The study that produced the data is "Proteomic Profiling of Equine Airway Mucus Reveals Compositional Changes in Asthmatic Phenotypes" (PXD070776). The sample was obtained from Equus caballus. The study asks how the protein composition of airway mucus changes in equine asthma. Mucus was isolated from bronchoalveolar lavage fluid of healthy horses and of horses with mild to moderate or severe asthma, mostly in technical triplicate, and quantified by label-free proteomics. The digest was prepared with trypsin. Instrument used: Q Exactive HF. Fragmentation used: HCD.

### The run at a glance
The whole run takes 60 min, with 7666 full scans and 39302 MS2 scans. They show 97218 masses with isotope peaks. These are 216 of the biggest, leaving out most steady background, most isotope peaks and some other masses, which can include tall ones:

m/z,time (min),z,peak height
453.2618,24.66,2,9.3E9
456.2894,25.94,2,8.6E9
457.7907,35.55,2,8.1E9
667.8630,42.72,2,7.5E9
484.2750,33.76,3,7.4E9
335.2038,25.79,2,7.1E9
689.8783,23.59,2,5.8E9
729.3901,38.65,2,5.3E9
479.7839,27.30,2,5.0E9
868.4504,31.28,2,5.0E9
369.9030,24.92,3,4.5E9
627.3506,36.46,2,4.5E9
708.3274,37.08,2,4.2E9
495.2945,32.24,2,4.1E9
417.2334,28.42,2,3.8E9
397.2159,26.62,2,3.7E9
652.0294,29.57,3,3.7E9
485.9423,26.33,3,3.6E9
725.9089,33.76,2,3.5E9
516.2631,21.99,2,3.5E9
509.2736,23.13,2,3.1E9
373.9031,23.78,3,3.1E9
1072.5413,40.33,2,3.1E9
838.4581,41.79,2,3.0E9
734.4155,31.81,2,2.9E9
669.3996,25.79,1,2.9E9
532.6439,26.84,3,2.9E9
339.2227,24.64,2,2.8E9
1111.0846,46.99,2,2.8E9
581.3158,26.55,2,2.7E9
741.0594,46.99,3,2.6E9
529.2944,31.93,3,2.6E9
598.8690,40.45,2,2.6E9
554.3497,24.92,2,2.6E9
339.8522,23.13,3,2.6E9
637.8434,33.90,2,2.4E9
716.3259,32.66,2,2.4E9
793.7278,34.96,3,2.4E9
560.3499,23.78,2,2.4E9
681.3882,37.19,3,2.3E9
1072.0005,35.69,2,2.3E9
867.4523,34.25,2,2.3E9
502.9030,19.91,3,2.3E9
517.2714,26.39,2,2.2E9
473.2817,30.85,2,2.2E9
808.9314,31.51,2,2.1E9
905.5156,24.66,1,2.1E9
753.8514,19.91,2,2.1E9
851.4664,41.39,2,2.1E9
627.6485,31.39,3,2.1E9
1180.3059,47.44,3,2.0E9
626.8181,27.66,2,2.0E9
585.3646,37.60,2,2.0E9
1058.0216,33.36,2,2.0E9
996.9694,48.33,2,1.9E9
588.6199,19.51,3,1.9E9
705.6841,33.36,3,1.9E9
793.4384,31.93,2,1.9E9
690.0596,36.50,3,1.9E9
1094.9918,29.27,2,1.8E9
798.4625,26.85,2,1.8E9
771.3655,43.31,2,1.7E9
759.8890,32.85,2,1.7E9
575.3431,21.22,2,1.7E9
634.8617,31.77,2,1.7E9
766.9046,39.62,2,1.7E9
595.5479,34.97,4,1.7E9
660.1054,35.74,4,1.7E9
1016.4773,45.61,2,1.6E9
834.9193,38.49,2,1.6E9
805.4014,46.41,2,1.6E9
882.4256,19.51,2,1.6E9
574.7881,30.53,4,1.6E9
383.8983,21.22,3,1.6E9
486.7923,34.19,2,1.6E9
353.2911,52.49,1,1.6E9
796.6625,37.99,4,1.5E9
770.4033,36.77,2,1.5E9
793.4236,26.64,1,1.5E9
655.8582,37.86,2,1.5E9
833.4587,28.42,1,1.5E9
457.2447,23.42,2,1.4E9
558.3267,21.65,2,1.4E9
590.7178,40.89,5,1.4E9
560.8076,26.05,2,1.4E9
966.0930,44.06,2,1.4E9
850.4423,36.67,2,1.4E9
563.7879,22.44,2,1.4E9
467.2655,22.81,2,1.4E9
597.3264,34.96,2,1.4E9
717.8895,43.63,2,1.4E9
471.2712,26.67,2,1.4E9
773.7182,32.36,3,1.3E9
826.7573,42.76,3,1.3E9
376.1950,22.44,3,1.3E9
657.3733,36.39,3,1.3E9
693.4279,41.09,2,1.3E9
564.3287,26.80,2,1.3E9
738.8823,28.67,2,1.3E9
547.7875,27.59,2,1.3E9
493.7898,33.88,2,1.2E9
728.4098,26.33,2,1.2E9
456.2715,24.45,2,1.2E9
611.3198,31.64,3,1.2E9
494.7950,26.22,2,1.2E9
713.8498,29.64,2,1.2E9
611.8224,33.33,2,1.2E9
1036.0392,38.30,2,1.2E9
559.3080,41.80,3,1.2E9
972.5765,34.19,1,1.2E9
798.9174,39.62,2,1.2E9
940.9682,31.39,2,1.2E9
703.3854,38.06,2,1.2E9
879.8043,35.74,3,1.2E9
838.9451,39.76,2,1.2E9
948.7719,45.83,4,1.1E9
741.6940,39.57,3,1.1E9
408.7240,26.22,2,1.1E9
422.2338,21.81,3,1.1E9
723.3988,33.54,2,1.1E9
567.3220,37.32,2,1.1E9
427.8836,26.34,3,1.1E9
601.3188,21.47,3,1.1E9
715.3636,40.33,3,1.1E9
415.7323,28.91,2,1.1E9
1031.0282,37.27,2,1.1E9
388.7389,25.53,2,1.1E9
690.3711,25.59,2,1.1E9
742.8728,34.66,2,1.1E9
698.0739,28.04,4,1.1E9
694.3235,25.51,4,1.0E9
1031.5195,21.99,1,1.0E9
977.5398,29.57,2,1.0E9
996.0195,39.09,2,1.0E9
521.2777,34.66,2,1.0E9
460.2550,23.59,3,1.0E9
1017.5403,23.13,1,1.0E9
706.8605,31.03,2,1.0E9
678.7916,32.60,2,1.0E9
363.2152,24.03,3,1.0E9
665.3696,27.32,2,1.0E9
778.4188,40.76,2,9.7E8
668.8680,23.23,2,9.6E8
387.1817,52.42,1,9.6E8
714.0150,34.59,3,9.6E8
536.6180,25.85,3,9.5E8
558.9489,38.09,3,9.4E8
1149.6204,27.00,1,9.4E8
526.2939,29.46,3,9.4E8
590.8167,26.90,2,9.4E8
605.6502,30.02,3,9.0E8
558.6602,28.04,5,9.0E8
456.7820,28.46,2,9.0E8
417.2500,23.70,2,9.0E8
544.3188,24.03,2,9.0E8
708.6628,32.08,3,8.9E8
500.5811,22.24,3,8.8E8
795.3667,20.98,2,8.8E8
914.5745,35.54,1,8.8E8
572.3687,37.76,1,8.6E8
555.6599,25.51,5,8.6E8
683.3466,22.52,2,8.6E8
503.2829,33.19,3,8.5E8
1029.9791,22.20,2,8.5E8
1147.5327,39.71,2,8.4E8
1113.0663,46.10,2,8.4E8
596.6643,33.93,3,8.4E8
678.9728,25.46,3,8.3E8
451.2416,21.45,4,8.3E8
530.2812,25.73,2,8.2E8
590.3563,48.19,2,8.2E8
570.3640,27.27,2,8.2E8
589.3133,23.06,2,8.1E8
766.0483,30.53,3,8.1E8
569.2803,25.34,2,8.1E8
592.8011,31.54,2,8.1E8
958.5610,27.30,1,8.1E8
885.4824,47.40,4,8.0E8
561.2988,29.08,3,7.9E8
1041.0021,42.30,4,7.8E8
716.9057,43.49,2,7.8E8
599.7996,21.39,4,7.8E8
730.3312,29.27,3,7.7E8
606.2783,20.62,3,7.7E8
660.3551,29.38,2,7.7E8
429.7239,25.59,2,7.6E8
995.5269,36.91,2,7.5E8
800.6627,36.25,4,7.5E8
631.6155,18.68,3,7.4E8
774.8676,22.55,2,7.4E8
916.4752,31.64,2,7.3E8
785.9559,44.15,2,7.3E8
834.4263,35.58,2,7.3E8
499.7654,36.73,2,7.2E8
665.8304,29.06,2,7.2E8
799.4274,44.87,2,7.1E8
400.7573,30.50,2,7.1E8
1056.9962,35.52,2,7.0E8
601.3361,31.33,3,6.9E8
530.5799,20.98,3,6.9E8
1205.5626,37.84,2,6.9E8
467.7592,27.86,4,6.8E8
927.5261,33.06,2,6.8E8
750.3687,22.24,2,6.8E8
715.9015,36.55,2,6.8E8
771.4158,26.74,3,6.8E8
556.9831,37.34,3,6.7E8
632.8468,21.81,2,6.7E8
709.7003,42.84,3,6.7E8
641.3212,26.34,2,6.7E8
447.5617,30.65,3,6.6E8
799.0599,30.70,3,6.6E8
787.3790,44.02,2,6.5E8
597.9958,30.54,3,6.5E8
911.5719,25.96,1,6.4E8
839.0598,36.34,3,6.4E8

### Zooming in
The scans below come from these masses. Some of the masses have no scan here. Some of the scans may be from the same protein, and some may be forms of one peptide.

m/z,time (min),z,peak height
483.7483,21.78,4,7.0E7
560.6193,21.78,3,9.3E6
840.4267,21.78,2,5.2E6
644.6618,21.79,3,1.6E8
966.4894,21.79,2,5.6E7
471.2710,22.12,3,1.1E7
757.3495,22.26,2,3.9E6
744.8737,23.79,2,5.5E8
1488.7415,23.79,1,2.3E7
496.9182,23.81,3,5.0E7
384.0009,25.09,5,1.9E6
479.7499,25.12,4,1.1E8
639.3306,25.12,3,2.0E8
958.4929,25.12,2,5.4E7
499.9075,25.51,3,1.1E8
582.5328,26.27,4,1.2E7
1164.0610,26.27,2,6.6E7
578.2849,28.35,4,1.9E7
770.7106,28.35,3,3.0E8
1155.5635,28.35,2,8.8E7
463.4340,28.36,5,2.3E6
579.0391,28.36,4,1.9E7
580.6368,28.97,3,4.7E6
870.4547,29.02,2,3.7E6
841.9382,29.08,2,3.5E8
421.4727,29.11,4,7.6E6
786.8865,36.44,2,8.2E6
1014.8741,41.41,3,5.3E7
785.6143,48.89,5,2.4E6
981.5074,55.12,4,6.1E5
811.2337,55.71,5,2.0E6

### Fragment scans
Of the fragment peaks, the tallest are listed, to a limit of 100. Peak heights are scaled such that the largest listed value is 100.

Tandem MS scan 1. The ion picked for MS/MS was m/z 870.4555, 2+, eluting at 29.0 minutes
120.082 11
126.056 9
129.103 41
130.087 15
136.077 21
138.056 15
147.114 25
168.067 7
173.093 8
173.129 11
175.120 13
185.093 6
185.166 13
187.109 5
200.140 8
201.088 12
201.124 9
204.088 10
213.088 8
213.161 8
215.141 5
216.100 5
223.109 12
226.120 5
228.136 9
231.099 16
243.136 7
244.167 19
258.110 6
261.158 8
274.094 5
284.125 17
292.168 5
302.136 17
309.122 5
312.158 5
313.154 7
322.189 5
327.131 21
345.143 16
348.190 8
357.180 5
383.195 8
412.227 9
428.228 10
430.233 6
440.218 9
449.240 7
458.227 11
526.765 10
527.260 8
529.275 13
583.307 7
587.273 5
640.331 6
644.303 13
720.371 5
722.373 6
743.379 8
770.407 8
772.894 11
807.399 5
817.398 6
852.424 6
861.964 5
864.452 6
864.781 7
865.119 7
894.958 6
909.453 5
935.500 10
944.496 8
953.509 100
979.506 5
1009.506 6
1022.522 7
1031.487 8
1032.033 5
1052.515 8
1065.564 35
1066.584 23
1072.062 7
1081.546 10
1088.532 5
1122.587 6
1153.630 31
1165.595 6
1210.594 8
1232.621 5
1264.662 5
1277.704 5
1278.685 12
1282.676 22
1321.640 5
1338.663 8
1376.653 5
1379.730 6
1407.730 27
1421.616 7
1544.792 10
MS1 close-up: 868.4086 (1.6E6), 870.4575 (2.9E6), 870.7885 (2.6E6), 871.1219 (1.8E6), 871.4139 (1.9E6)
Identified fragments:
147.114 y1 +K
428.228 y3 +H[+57.0215]S
529.275 y4 +T
644.303 y5 +D
743.379 y6 +V
953.509 y8 +PL
1153.630 y10 +SL
1282.676 y11 +E
231.099 b2 +ET
345.143 b3 +N
458.227 b4 +L
587.273 b5 +E
129.103 y1-H2O
130.087 y1-NH3
935.500 y8-H2O
1264.662 y11-H2O
213.088 b2-H2O
327.131 b3-H2O
440.218 b4-H2O
430.233 a4
357.180 internal NLE
720.371 internal PLVDTH[+57.0215]
Possible identities:
- ETNLESLPLVDTH[+57.0215]SK | 40%
Protein: Vimentin (VIM, F7B5C4), if the peptide is right

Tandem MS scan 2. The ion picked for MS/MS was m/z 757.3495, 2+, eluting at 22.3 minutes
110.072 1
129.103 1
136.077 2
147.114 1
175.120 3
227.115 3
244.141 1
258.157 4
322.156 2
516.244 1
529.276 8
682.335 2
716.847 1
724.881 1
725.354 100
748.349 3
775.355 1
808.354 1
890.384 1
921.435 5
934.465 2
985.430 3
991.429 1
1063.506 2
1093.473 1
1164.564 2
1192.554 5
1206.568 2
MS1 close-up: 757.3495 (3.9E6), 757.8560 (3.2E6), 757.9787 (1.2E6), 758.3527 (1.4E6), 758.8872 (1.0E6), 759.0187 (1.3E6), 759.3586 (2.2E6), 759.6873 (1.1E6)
Identified fragments:
175.120 y1 +R
322.156 y2 +M[+15.9949]
985.430 y7
244.141 b2 +SR
529.276 b5 +LGD
934.465 b8 +LYE
1063.506 b9 +E
1192.554 b10 +E
258.157 y2-CH4SO
516.244 y4-CH4SO
808.354 y6-CH4SO
921.435 y7-CH4SO
1206.568 y10-CH4SO
227.115 b2-NH3
1164.564 a10
725.354 precursor-CH4SO 2+
748.349 precursor-H2O 2+
136.077 Imm-Y
Possible identities:
- SRLGDLYEEEM[+15.9949]R | 90%
Protein: Vimentin (VIM, F7B5C4)

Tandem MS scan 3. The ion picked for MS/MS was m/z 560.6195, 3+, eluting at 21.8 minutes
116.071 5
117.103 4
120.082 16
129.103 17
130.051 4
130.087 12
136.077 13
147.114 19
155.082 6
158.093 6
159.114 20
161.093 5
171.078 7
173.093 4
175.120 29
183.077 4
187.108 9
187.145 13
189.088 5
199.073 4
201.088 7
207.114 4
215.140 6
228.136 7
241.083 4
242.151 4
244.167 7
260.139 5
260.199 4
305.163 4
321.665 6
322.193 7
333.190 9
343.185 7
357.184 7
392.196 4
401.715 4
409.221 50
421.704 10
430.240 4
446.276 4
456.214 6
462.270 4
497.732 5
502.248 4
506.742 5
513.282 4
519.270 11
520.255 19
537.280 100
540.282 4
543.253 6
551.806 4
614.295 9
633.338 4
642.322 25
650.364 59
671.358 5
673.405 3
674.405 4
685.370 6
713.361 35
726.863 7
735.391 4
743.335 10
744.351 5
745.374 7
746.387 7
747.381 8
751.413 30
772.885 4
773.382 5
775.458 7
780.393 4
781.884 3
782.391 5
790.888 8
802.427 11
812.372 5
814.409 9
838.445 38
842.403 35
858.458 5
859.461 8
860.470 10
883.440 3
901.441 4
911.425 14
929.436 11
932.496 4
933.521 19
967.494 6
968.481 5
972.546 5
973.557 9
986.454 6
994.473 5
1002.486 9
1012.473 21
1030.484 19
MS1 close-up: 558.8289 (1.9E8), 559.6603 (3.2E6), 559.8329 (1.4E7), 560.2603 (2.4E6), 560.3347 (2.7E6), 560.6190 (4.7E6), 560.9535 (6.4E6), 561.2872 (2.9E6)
Identified fragments:
175.120 y1 +R
409.221 y3 +SF
537.280 y4 +Q
650.364 y5 +L
751.413 y6 +T
838.445 y7 +S
967.494 y8 +E
726.863 y12 2+
790.888 y13 2+ +Q
228.136 b2 +VQ
513.282 b4 +RE
642.322 b5 +E
321.665 b5 2+
713.361 b6 +A
357.184 b6 2+
842.403 b7 +E
421.704 b7 2+
929.436 b8 +S
1030.484 b9 +T
158.093 y1-NH3
305.163 y2-NH3
392.196 y3-NH3
519.270 y4-H2O
520.255 y4-NH3
260.139 y4-H2O 2+
633.338 y5-NH3
781.884 y13-H2O 2+
911.425 b8-H2O
456.214 b8-H2O 2+
1012.473 b9-H2O
506.742 b9-H2O 2+
685.370 a6
814.409 a7
901.441 a8
1002.486 a9
161.093 internal ST-CO
171.078 internal ST-H2O
173.093 internal EA-CO
183.077 internal EA-H2O
187.145 internal TL-CO
189.088 internal ST
201.088 internal EA
215.140 internal TL
242.151 internal LQ
543.253 internal QREE
120.082 Imm-F
782.391 y13-H2O 2+ iso1
Possible identities:
- VQREEAESTLQSFR | 99%
Protein: Vimentin (VIM, F7B5C4)

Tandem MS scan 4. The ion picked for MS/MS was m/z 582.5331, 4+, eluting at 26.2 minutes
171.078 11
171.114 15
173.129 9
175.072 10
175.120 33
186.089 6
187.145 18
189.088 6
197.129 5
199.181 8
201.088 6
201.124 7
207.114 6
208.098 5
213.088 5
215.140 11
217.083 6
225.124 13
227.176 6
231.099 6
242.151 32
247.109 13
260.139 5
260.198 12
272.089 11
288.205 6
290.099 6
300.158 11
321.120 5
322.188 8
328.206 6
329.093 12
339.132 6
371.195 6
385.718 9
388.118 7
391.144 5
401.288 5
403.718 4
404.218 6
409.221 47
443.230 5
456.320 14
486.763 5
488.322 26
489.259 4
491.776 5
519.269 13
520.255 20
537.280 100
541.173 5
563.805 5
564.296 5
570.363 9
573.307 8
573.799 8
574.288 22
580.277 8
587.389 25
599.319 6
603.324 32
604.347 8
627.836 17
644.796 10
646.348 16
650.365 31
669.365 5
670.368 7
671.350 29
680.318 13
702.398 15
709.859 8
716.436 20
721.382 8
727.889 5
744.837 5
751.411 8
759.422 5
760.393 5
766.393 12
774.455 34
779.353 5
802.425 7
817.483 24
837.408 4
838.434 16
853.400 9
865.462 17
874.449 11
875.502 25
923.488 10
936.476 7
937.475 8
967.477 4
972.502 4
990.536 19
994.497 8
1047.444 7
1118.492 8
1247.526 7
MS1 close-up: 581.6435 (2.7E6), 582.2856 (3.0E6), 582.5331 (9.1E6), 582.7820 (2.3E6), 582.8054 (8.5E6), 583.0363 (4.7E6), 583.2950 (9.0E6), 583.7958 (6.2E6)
Identified fragments:
175.120 y1 +R
322.188 y2 +F
409.221 y3 +S
537.280 y4 +Q
650.365 y5 +L
751.411 y6 +T
242.151 b2 +LQ
371.195 b3 +E
580.277 b9 2+
644.796 b10 2+ +E
680.318 b11 2+ +A
744.837 b12 2+ +E
519.269 y4-H2O
520.255 y4-NH3
260.139 y4-H2O 2+
225.124 b2-NH3
779.353 b13-H2O 2+
Possible identities:
- LQEEM[+15.9949]VQREEAESTLQSFR selected as M+1 | 99%
Protein: Vimentin (VIM, F7B5C4)

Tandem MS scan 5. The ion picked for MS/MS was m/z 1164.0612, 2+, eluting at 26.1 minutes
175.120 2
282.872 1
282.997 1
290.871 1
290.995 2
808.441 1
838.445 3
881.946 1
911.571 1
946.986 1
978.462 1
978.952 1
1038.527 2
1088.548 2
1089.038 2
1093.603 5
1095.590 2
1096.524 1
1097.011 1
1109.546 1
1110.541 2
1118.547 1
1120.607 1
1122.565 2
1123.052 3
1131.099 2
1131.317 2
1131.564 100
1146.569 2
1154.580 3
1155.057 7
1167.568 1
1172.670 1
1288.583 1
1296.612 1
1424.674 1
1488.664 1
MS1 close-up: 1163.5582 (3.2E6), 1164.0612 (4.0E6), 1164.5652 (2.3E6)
Identified fragments:
175.120 y1 +R
838.445 y7
1038.527 y9 +AE
1167.568 y10 +E
1296.612 y11 +E
978.462 y16 2+
1288.583 b10
1488.664 b12 +AE
1424.674 b12-CH4SO
1131.564 precursor-CH4SO 2+
Possible identities:
- LQEEM[+15.9949]VQREEAESTLQSFR selected as M+1 | 90%
Protein: Vimentin (VIM, F7B5C4)

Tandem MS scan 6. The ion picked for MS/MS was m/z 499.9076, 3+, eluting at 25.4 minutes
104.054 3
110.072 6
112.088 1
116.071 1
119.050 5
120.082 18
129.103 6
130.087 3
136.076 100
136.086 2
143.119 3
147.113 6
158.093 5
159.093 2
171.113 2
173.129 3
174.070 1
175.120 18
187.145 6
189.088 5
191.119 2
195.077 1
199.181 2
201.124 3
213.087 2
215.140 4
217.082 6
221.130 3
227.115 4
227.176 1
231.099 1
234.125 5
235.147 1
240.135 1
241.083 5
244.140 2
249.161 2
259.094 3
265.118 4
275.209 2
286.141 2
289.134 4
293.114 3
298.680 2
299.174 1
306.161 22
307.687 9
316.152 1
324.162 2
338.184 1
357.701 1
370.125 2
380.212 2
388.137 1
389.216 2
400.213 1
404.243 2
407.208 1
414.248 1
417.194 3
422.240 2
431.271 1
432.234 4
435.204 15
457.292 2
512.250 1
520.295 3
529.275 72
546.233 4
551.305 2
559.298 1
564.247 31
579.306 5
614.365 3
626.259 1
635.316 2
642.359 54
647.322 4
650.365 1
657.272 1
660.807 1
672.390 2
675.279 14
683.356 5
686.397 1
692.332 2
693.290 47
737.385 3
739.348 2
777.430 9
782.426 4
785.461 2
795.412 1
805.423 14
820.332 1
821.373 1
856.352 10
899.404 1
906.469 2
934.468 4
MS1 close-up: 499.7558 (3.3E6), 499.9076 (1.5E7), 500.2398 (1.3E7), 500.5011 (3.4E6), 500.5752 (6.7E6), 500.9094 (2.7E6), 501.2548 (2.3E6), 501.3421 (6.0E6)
Relative to scan 2, this peptide measures about 15.98 Da lighter. The peaks in common include scan 2's b2, b5, b8 and y1.
Identified fragments:
175.120 y1 +R
306.161 y2 +M
435.204 y3 +E
564.247 y4 +E
693.290 y5 +E
856.352 y6 +Y
244.140 b2 +SR
414.248 b4 +LG
529.275 b5 +D
642.359 b6 +L
805.423 b7 +Y
934.468 b8 +E
158.093 y1-NH3
289.134 y2-NH3
417.194 y3-H2O
546.233 y4-H2O
675.279 y5-H2O
227.115 b2-NH3
512.250 b5-NH3
614.365 a6
777.430 a7
906.469 a8
143.119 internal LG-CO
171.113 internal LG
231.099 internal EE-CO
241.083 internal EE-H2O
259.094 internal EE
265.118 internal YE-CO
286.141 internal LGD
293.114 internal YE
370.125 internal EEE-H2O
388.137 internal EEE
104.054 Imm-M
112.088 Imm-R-NH3
136.076 Imm-Y
Possible identities:
- SRLGDLYEEEMR | 99%
Protein: Vimentin (VIM, F7B5C4)

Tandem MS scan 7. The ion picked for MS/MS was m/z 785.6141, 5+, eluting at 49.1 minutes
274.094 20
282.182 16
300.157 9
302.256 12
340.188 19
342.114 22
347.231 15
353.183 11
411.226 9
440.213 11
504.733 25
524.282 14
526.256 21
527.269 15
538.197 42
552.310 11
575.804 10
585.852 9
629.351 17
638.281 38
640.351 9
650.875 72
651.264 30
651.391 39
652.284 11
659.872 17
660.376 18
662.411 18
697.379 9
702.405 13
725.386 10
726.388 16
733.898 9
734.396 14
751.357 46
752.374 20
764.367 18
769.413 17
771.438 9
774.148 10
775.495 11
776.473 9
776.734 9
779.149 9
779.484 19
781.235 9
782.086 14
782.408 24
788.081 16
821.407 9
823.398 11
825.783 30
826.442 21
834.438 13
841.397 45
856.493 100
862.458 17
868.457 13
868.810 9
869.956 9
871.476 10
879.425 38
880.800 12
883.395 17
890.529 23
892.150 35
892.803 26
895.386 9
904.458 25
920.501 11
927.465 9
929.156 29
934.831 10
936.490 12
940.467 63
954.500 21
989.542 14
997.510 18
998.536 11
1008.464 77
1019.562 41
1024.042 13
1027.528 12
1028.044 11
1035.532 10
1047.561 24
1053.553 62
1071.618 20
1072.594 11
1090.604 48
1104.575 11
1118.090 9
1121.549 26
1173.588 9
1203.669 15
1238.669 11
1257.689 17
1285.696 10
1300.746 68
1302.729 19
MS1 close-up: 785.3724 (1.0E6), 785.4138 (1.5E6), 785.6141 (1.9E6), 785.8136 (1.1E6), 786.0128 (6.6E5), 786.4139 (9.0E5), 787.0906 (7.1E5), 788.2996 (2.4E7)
Identified fragments:
856.493 y8
1071.618 y10 +SK
585.852 y11 2+ +V
1285.696 y12 +D
871.476 y16 2+
989.542 y18 2+ +HV
1053.553 y19 2+ +Q
1118.090 y20 2+ +E
1238.669 y22 2+ +IQ
638.281 b5
751.357 b6 +I
879.425 b7 +Q
440.213 b7 2+
1008.464 b8 +E
504.733 b8 2+
1121.549 b9 +L
862.458 y16-H2O 2+
1173.588 y21-NH3 2+
Possible identities:
- LHEEEIQELQAQIQEQHVQ[+0.9840]IDVDVSKPDLTAALR | 65%
- LHEEEIQELQAQIQEQHVQIDVDVSKPDLTAALR selected as M+1 | 10%
- LHEEEIQELQAQIQEQ[+0.9840]HVQIDVDVSKPDLTAALR | 5%
Protein: Vimentin (VIM, F7B5C4)

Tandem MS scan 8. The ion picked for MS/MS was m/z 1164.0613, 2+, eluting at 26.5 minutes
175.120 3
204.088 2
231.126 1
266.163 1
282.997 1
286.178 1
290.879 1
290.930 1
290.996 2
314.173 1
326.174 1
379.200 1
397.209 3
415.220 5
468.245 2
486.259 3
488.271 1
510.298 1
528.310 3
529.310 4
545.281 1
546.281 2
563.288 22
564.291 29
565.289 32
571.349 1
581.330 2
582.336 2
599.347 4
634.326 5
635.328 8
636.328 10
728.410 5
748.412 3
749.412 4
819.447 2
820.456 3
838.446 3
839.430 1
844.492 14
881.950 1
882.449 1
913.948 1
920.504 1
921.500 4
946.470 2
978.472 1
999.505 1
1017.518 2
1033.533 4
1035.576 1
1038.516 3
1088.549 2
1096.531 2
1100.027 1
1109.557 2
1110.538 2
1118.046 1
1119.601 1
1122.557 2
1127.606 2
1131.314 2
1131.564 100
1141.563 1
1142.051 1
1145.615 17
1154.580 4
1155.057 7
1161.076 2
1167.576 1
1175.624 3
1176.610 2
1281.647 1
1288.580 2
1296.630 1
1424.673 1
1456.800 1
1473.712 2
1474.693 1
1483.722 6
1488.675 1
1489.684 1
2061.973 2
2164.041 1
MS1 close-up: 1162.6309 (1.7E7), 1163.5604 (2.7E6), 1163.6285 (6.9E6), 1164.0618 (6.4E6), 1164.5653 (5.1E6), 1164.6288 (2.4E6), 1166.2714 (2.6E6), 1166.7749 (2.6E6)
Identified fragments:
175.120 y1 +R
838.446 y7
1038.516 y9 +AE
1167.576 y10 +E
1296.630 y11 +E
913.948 y15 2+
978.472 y16 2+ +E
1288.580 b10
1488.675 b12 +AE
881.950 y15-CH4SO 2+
946.470 y16-CH4SO 2+
1424.673 b12-CH4SO
1131.564 precursor-CH4SO 2+
1155.057 precursor-NH3 2+
882.449 y15-CH4SO 2+ iso1
1489.684 b12 iso1
Possible identities:
- LQEEM[+15.9949]VQREEAESTLQSFR selected as M+1 | 85%
Protein: Vimentin (VIM, F7B5C4)

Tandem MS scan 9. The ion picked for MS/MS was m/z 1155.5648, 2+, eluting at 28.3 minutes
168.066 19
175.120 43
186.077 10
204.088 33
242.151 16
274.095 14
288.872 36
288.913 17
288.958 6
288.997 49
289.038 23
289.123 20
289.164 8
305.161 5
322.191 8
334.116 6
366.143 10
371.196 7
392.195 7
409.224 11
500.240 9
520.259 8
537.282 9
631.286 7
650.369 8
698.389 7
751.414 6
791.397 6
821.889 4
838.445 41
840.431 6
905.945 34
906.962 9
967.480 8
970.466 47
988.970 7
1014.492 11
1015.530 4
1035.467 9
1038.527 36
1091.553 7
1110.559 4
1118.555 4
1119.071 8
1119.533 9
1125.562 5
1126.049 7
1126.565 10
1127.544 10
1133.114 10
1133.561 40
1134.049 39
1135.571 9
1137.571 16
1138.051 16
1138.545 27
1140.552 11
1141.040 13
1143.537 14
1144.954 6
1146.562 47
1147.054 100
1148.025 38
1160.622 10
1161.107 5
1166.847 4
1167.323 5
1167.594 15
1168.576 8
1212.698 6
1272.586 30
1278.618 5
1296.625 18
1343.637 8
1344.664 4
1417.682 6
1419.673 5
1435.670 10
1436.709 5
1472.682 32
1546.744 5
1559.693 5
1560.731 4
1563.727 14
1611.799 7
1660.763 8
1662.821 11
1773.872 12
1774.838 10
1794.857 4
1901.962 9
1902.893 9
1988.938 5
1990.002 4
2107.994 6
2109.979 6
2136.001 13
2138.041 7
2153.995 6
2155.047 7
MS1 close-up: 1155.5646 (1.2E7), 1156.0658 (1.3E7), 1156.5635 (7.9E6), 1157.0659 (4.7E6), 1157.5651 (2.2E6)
Relative to scan 3, this peptide measures about 630.28 Da heavier. Shared peaks include scan 3's y1, y3, y4, y5, y6, y7 and y8. Moved by the same mass: scan 3's b4 to 1143.537 (b9 here), b5 to 1272.586 (b10 here), b6 to 1343.637 (b11 here), b7 to 1472.682 (b12 here), b8 to 1559.693 (b13 here).
Identified fragments:
175.120 y1 +R
322.191 y2 +F
409.224 y3 +S
537.282 y4 +Q
650.369 y5 +L
751.414 y6 +T
838.445 y7 +S
967.480 y8 +E
1038.527 y9 +A
1167.594 y10 +E
1296.625 y11 +E
840.431 y14 2+ +VQR
905.945 y15 2+ +M
970.466 y16 2+ +E
242.151 b2 +LQ
371.196 b3 +E
500.240 b4 +E
631.286 b5 +M
1014.492 b8 +VQR
1143.537 b9 +E
1272.586 b10 +E
1343.637 b11 +A
1472.682 b12 +E
1559.693 b13 +S
1660.763 b14 +T
1773.872 b15 +L
1988.938 b17 +QS
2136.001 b18 +F
305.161 y2-NH3
392.195 y3-NH3
520.259 y4-NH3
1278.618 y11-H2O
1435.670 y12-NH3
1563.727 y13-NH3
1662.821 y14-NH3
1125.562 b9-H2O
821.889 b14-H2O 2+
1146.562 precursor-H2O 2+
1147.054 precursor-NH3 2+
Possible identities:
- LQEEMVQREEAESTLQSFR | 99%
Protein: Vimentin (VIM, F7B5C4)

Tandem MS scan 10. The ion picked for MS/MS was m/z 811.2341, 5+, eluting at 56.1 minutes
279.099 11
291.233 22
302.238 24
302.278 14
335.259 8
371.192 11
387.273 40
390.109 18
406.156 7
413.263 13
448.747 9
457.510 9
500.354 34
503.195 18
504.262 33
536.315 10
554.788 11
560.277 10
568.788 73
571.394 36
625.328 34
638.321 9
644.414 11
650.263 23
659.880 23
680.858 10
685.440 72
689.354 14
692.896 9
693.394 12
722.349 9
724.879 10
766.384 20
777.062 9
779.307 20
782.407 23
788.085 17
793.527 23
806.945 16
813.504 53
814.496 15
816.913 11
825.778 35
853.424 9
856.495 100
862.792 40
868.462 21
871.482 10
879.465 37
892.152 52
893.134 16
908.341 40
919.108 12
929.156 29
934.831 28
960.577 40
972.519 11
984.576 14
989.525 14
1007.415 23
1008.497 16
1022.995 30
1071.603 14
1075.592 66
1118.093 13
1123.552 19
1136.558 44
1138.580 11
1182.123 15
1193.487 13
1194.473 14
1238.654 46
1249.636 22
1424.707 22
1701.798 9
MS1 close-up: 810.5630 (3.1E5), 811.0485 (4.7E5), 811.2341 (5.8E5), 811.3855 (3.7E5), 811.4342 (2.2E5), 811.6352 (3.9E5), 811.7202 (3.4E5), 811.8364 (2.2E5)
Identified fragments:
644.414 y6
856.495 y8 +PD
984.576 y9 +K
1071.603 y10 +S
536.315 y10 2+
692.896 y13 2+ +VDV
806.945 y15 2+ +ID
871.482 y16 2+ +Q[+0.9840]
989.525 y18 2+ +HV
1118.093 y20 2+ +EQ
1182.123 y21 2+ +Q
1238.654 y22 2+ +I
766.384 b6
879.465 b7 +I
504.262 b8 2+ +Q
1136.558 b9 +E
568.788 b9 2+
1249.636 b10 +L
625.328 b10 2+
689.354 b11 2+ +Q
724.879 b12 2+ +A
560.277 b9-NH3 2+
371.192 internal EIQ
693.394 y13 2+ iso1
Possible identities:
- KLHEEEIQELQAQIQEQHVQ[+0.9840]IDVDVSKPDLTAALR | 70%
- KLHEEEIQELQAQIQEQ[+0.9840]HVQIDVDVSKPDLTAALR | 15%
- KLHEEEIQELQAQIQEQHVQIDVDVSKPDLTAALR selected as M+1 | 10%
Protein: Vimentin (VIM, F7B5C4)

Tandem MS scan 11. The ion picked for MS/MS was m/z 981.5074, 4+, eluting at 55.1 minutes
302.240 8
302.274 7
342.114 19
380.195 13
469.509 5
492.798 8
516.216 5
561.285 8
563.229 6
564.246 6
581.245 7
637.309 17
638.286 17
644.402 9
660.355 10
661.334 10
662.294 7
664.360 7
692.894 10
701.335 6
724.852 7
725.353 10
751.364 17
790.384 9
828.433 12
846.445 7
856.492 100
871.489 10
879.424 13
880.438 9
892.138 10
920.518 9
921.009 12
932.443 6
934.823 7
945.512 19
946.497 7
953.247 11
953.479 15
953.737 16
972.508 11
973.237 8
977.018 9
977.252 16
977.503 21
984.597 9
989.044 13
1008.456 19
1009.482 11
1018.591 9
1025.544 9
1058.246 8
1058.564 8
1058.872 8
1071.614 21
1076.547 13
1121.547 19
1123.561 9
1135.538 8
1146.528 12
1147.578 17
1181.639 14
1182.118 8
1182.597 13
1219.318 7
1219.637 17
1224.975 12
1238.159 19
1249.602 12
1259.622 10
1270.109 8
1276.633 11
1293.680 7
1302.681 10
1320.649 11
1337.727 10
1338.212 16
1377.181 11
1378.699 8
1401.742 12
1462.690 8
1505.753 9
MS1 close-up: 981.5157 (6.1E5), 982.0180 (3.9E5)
Identified fragments:
644.402 y6
856.492 y8 +PD
984.597 y9 +K
492.798 y9 2+
1071.614 y10 +S
692.894 y13 2+ +VDV
920.518 y17 2+
989.044 y18 2+ +H
1181.639 y21 2+ +QEQ
1238.159 y22 2+ +I
1337.727 y24 2+ +AQ
892.138 y24 3+
1401.742 y25 2+ +Q
934.823 y25 3+
972.508 y26 3+ +L
1058.246 y28 3+ +QE
1224.975 y32 3+
380.195 b3 +LHE
638.286 b5 +EE
751.364 b6 +I
879.424 b7 +Q
1008.456 b8 +E
1121.547 b9 +L
561.285 b9 2+
1249.602 b10 +Q
1320.649 b11 +A
724.852 b12 2+ +Q
1270.109 b21 2+
1377.181 b23 2+ +VD
1293.680 y23-NH3 2+
1147.578 b19-NH3 2+
977.018 precursor-H2O 4+
977.252 precursor-NH3 4+
725.353 b12 2+ iso1
977.503 precursor-NH3 4+ iso1
Possible identities:
- LHEEEIQELQAQIQEQHVQIDVDVSKPDLTAALR | 90%
Protein: Vimentin (VIM, F7B5C4)

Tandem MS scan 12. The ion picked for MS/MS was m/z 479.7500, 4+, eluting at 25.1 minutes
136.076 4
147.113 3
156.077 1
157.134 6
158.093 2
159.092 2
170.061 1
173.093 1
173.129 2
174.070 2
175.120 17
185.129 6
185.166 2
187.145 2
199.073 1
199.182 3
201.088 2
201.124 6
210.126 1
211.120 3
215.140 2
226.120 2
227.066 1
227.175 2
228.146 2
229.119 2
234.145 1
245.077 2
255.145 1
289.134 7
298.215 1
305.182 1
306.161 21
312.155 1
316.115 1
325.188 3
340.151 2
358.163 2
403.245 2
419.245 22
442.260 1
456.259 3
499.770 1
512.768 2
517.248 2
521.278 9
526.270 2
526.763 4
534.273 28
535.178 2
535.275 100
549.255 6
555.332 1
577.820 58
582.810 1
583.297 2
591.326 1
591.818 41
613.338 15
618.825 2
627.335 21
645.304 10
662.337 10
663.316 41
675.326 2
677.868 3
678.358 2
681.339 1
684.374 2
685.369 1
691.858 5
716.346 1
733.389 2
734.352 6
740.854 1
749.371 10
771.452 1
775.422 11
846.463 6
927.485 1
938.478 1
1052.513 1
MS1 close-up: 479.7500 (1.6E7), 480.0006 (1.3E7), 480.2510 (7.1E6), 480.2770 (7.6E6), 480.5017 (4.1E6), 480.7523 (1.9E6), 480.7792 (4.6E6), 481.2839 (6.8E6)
Identified fragments:
175.120 y1 +R
306.161 y2 +M
419.245 y3 +I
210.126 y3 2+
534.273 y4 +D
663.316 y5 +E
734.352 y6 +A
228.146 b2 +AR
456.259 b4 +VE
555.332 b5 +V
684.374 b6 +E
535.275 b9 2+ +RDN
591.818 b10 2+ +L
627.335 b11 2+ +A
691.858 b12 2+ +E
749.371 b13 2+ +D
158.093 y1-NH3
289.134 y2-NH3
517.248 y4-NH3
645.304 y5-H2O
716.346 y6-H2O
211.120 b2-NH3
938.478 b8-NH3
1052.513 b9-NH3
526.270 b9-H2O 2+
526.763 b9-NH3 2+
582.810 b10-H2O 2+
618.825 b11-NH3 2+
740.854 b13-NH3 2+
157.134 internal LA-CO
173.093 internal AE-CO
185.129 internal LA
201.088 internal AE
201.124 internal VE-CO
227.066 internal ED-H2O
229.119 internal VE
245.077 internal ED
316.115 internal AED
340.151 internal EVE-H2O
358.163 internal EVE
Possible identities:
- ARVEVERDNLAEDIMR | 99%
Protein: Vimentin (VIM, F7B5C4)

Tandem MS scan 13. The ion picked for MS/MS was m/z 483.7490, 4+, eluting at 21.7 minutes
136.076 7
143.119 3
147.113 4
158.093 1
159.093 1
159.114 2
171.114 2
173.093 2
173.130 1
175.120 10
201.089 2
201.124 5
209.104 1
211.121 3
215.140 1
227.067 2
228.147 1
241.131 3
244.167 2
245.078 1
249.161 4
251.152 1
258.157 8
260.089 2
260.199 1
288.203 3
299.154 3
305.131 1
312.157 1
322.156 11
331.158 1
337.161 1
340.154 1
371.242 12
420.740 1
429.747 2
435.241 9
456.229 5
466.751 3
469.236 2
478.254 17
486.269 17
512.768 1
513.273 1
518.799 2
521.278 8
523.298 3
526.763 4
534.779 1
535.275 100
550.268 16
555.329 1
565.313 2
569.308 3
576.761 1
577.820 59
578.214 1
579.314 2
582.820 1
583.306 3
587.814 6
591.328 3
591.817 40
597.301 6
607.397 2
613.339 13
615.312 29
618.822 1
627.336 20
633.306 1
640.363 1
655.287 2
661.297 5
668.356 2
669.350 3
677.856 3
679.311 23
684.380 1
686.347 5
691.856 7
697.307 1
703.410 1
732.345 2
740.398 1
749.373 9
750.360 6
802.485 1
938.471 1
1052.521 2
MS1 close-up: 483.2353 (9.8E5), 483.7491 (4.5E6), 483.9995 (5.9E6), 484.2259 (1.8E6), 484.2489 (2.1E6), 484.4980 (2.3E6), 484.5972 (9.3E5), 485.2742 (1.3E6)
Against scan 12, this peptide measures about 16.00 Da heavier. Shared peaks include that scan's b2, b5, b9 2+, b10 2+, b11 2+, b12 2+, b13 2+ and y1. Shifted by that mass: scan 12's y2 to 322.156, y3 to 435.241, y4 to 550.268, y5 to 679.311.
Identified fragments:
175.120 y1 +R
322.156 y2 +M[+15.9949]
435.241 y3 +I
550.268 y4 +D
679.311 y5 +E
228.147 b2 +AR
555.329 b5 +VEV
420.740 b7 2+ +ER
478.254 b8 2+ +D
535.275 b9 2+ +N
591.817 b10 2+ +L
627.336 b11 2+ +A
691.856 b12 2+ +E
749.373 b13 2+ +D
158.093 y1-NH3
258.157 y2-CH4SO
305.131 y2-NH3
371.242 y3-CH4SO
486.269 y4-CH4SO
615.312 y5-CH4SO
661.297 y5-H2O
686.347 y6-CH4SO
732.345 y6-H2O
211.121 b2-NH3
938.471 b8-NH3
1052.521 b9-NH3
526.763 b9-NH3 2+
583.306 b10-NH3 2+
618.822 b11-NH3 2+
173.093 internal AE-CO
201.089 internal AE
227.067 internal ED-H2O
245.078 internal ED
Possible identities:
- ARVEVERDNLAEDIM[+15.9949]R | 99%
Protein: Vimentin (VIM, F7B5C4)

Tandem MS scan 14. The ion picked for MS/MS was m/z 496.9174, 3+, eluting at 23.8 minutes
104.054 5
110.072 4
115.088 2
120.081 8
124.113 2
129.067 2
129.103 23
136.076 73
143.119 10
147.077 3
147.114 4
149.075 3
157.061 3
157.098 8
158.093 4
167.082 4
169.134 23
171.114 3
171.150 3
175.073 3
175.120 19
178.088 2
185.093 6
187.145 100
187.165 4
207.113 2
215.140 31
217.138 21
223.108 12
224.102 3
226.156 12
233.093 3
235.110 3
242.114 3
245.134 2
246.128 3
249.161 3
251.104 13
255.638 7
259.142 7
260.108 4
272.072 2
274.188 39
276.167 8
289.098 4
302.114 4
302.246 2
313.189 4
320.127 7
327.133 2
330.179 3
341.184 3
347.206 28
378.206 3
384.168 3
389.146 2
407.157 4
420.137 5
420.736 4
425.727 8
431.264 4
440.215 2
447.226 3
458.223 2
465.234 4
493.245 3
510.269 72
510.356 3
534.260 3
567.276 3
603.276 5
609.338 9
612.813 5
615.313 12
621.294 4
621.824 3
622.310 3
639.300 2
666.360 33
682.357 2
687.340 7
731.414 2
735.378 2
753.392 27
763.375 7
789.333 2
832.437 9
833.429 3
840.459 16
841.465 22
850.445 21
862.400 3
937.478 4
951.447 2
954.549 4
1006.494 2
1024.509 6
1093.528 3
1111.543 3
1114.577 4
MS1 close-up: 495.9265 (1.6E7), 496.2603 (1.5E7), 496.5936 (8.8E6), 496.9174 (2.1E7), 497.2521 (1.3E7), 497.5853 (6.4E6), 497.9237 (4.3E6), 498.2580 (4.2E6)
Identified fragments:
175.120 y1 +R
276.167 y2 +T
347.206 y3 +A
510.269 y4 +Y
255.638 y4 2+
609.338 y5 +V
666.360 y6 +G
753.392 y7 +S
850.445 y8 +P
425.727 y8 2+
937.478 y9 +S
1024.509 y10 +S
1111.543 y11 +S
215.140 b2 +TL
378.206 b3 +Y
465.234 b4 +S
639.300 b6 +SS
158.093 y1-NH3
259.142 y2-NH3
330.179 y3-NH3
493.245 y4-NH3
735.378 y7-H2O
832.437 y8-H2O
1006.494 y10-H2O
1093.528 y11-H2O
447.226 b4-H2O
534.260 b5-H2O
621.294 b6-H2O
862.400 b9-H2O
187.145 a2
129.103 internal GV-CO
147.077 internal SS-CO
157.061 internal SS-H2O
157.098 internal GV
167.082 internal SP-H2O
175.073 internal SS
185.093 internal SP
207.113 internal YA-CO
223.108 internal YS-CO
224.102 internal PSG-H2O
233.093 internal YS-H2O
235.110 internal YA
242.114 internal PSG
251.104 internal YS
341.184 internal PSGV
136.076 Imm-Y
Possible identities:
- TLYSSSPSGVYATR | 99%
Protein: Vimentin (VIM, F7B5C4)

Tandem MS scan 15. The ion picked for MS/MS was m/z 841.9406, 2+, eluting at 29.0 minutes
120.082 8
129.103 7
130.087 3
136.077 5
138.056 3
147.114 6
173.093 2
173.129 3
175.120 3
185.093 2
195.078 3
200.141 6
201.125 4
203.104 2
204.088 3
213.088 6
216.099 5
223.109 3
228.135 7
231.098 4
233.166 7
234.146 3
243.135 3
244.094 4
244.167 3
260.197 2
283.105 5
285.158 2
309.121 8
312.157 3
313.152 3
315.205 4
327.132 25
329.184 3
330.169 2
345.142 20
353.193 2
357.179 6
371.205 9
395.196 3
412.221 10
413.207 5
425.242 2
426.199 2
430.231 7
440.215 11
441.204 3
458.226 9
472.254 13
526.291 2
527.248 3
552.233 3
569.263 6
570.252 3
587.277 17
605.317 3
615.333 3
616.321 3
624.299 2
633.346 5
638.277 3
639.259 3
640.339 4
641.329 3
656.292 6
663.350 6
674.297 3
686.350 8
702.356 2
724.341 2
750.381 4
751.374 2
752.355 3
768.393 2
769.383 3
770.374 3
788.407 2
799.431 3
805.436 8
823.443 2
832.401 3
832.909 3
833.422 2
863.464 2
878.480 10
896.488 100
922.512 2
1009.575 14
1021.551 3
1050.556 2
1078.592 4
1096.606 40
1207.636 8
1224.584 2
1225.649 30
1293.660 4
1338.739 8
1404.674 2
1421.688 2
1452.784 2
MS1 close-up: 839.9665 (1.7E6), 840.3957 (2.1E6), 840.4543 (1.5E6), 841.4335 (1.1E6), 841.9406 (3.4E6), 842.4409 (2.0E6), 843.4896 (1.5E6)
Identified fragments:
147.114 y1 +K
234.146 y2 +S
371.205 y3 +H
472.254 y4 +T
686.350 y6 +VD
799.431 y7 +L
896.488 y8 +P
1009.575 y9 +L
1225.649 y11 +ES
1338.739 y12 +L
1452.784 y13 +N
231.098 b2 +ET
345.142 b3 +N
458.226 b4 +L
674.297 b6 +ES
129.103 y1-H2O
130.087 y1-NH3
353.193 y3-H2O
878.480 y8-H2O
1207.636 y11-H2O
213.088 b2-H2O
327.132 b3-H2O
440.215 b4-H2O
441.204 b4-NH3
569.263 b5-H2O
656.292 b6-H2O
769.383 b7-H2O
1078.592 b10-H2O
203.104 a2
430.231 a4
833.422 precursor-NH3 2+
173.129 internal SL-CO
200.141 internal NL-CO
201.125 internal SL
216.099 internal TN
228.135 internal NL
243.135 internal LE
312.157 internal LES-H2O
329.184 internal TNL
330.169 internal LES
357.179 internal NLE
425.242 internal PLVD
526.291 internal PLVDT
663.350 internal PLVDTH
Possible identities:
- ETNLESLPLVDTHSK | 99%
Protein: Vimentin (VIM, F7B5C4)

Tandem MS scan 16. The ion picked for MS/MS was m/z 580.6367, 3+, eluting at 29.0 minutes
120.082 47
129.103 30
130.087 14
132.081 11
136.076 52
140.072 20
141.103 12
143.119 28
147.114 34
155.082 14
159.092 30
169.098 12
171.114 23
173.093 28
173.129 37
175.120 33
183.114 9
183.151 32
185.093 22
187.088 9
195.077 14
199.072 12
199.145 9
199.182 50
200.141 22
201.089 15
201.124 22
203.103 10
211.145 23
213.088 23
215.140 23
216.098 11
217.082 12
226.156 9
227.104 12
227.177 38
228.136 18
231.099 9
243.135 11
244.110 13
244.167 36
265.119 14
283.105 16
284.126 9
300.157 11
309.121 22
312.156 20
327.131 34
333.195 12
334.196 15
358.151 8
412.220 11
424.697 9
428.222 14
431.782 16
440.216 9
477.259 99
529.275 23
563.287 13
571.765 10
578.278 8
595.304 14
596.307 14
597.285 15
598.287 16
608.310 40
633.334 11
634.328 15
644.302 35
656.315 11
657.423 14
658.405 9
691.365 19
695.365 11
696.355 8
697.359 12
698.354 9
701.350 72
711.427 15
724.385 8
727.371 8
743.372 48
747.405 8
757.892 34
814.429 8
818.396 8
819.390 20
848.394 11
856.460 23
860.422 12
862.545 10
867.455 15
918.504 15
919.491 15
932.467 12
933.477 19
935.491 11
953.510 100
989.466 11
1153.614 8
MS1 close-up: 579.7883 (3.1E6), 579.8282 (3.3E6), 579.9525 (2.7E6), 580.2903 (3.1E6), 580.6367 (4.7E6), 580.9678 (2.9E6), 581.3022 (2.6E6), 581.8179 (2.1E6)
Compared with scan 15, the neutral mass is about 57.02 Da heavier. The peaks in common include that scan's b2 and y1. Shifted by that mass: that scan's y4 to 529.275, y6 to 743.372, y7 to 856.460, y8 to 953.510.
Identified fragments:
147.114 y1 +K
529.275 y4 +TH[+57.0215]S
644.302 y5 +D
743.372 y6 +V
856.460 y7 +L
953.510 y8 +P
477.259 y8 2+
231.099 b2 +ET
129.103 y1-H2O
130.087 y1-NH3
935.491 y8-H2O
213.088 b2-H2O
327.131 b3-H2O
440.216 b4-H2O
203.103 a2
Possible identities:
- ETNLESLPLVDTH[+57.0215]SK | 75%
Protein: Vimentin (VIM, F7B5C4), if the peptide is right

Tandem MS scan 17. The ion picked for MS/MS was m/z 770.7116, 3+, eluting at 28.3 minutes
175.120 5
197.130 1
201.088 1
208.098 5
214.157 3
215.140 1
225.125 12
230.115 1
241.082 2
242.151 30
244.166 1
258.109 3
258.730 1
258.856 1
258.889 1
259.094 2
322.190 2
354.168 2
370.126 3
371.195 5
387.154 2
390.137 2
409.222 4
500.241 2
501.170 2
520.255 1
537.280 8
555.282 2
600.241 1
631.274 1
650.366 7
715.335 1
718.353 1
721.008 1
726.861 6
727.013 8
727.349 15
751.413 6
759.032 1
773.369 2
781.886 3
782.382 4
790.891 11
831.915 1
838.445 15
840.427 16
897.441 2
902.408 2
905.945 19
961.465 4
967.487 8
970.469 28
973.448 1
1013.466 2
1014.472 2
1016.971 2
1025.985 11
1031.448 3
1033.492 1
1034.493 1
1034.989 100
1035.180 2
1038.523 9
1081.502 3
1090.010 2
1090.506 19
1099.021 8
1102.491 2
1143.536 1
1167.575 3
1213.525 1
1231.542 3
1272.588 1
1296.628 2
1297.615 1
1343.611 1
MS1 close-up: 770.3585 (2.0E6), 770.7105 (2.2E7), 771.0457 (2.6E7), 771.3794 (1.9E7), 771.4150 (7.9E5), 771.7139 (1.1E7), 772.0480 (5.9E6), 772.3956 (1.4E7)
The same neutral mass as scan 9, in a different charge state and at about the same time. Recurring here: that scan's y7, y8, y9, y10, y11, y14 2+, y15 2+ and y16 2+.
Identified fragments:
175.120 y1 +R
322.190 y2 +F
409.222 y3 +S
537.280 y4 +Q
650.366 y5 +L
751.413 y6 +T
838.445 y7 +S
967.487 y8 +E
1038.523 y9 +A
1167.575 y10 +E
1296.628 y11 +E
726.861 y12 2+ +R
790.891 y13 2+ +Q
840.427 y14 2+ +V
905.945 y15 2+ +M
970.469 y16 2+ +E
1034.989 y17 2+ +E
1099.021 y18 2+ +Q
242.151 b2 +LQ
371.195 b3 +E
500.241 b4 +E
631.274 b5 +M
1272.588 b10
520.255 y4-NH3
718.353 y12-NH3 2+
781.886 y13-H2O 2+
782.382 y13-NH3 2+
831.915 y14-NH3 2+
897.441 y15-NH3 2+
961.465 y16-H2O 2+
1025.985 y17-H2O 2+
1090.010 y18-H2O 2+
1090.506 y18-NH3 2+
225.125 b2-NH3
354.168 b3-NH3
214.157 a2
197.130 internal TL-H2O
201.088 internal EA
215.140 internal TL
230.115 internal QE-CO
241.082 internal EE-H2O
258.109 internal QE
259.094 internal EE
387.154 internal QEE
390.137 internal EEM
Possible identities:
- LQEEMVQREEAESTLQSFR | 99%
Protein: Vimentin (VIM, F7B5C4)

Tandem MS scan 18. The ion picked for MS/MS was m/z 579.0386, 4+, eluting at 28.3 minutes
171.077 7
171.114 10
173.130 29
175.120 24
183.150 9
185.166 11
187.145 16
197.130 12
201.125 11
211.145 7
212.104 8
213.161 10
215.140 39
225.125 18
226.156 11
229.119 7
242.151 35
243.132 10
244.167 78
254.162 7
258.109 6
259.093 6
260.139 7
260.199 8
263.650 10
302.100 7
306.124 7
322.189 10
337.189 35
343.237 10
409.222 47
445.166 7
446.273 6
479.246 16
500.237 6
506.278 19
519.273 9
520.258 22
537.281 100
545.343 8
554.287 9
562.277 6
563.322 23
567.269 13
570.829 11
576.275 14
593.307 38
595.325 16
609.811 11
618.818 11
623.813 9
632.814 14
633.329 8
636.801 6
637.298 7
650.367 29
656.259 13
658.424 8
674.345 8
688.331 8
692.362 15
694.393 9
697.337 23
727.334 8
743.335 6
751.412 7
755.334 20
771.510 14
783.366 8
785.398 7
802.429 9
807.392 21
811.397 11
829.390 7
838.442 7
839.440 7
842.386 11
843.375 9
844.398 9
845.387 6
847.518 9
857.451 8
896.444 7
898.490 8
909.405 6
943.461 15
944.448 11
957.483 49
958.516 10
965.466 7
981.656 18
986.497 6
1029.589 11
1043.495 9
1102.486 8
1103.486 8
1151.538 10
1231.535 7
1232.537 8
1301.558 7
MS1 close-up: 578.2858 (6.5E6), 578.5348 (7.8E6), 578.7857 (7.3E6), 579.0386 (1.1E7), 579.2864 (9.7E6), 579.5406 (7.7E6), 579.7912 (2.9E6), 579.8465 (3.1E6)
Identified fragments:
175.120 y1 +R
322.189 y2 +F
409.222 y3 +S
537.281 y4 +Q
650.367 y5 +L
751.412 y6 +T
838.442 y7 +S
242.151 b2 +LQ
500.237 b4 +EE
636.801 b10 2+
519.273 y4-H2O
520.258 y4-NH3
260.139 y4-H2O 2+
225.125 b2-NH3
637.298 b10 2+ iso1
839.440 y7 iso1
Possible identities:
- LQEEMVQREEAESTLQSFR selected as M+3 | 99%
Protein: Vimentin (VIM, F7B5C4)

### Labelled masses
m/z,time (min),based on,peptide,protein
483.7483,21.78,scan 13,ARVEVERDNLAEDIM[+15.9949]R,VIM
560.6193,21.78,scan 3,VQREEAESTLQSFR,VIM
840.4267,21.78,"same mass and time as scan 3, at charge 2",VQREEAESTLQSFR,VIM
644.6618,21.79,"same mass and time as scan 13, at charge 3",ARVEVERDNLAEDIM[+15.9949]R,VIM
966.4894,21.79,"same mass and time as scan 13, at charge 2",ARVEVERDNLAEDIM[+15.9949]R,VIM
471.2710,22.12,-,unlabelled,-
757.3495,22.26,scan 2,SRLGDLYEEEM[+15.9949]R,VIM
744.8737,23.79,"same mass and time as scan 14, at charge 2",TLYSSSPSGVYATR,VIM
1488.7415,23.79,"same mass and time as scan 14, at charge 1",TLYSSSPSGVYATR,VIM
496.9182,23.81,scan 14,TLYSSSPSGVYATR,VIM
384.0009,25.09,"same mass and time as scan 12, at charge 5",ARVEVERDNLAEDIMR,VIM
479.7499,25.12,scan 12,ARVEVERDNLAEDIMR,VIM
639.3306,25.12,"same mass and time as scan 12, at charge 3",ARVEVERDNLAEDIMR,VIM
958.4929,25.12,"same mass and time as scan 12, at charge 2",ARVEVERDNLAEDIMR,VIM
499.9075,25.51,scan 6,SRLGDLYEEEMR,VIM
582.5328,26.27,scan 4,LQEEM[+15.9949]VQREEAESTLQSFR selected as M+1,VIM
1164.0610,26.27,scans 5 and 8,LQEEM[+15.9949]VQREEAESTLQSFR selected as M+1,VIM
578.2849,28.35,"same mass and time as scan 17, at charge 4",LQEEMVQREEAESTLQSFR,VIM
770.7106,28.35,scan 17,LQEEMVQREEAESTLQSFR,VIM
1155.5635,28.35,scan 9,LQEEMVQREEAESTLQSFR,VIM
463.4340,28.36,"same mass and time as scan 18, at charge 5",LQEEMVQREEAESTLQSFR selected as M+3,VIM
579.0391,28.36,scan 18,LQEEMVQREEAESTLQSFR selected as M+3,VIM
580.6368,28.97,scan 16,ETNLESLPLVDTH[+57.0215]SK (uncertain),"VIM, if the peptide is right"
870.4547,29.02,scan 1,ETNLESLPLVDTH[+57.0215]SK (only a guess),"VIM, if the peptide is right"
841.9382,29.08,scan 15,ETNLESLPLVDTHSK,VIM
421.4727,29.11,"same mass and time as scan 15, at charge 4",ETNLESLPLVDTHSK,VIM
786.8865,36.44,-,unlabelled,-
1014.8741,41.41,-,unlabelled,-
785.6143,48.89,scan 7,LHEEEIQELQAQIQEQHVQ[+0.9840]IDVDVSKPDLTAALR (modification uncertain),VIM
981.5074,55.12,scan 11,LHEEEIQELQAQIQEQHVQIDVDVSKPDLTAALR,VIM
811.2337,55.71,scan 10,KLHEEEIQELQAQIQEQHVQ[+0.9840]IDVDVSKPDLTAALR (modification uncertain),VIM

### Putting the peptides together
- Scans 2, 3, 4, 5, 6, 7, 8, 9, 10, 11, 12, 13, 14, 15, 17 and 18: 8 peptides of Vimentin (VIM, F7B5C4). These scans cover residues 51-64, 144-155, 169-184, 189-207, 236-270 and 425-439 of its 471 residues. Scans 1 and 16 may belong here too.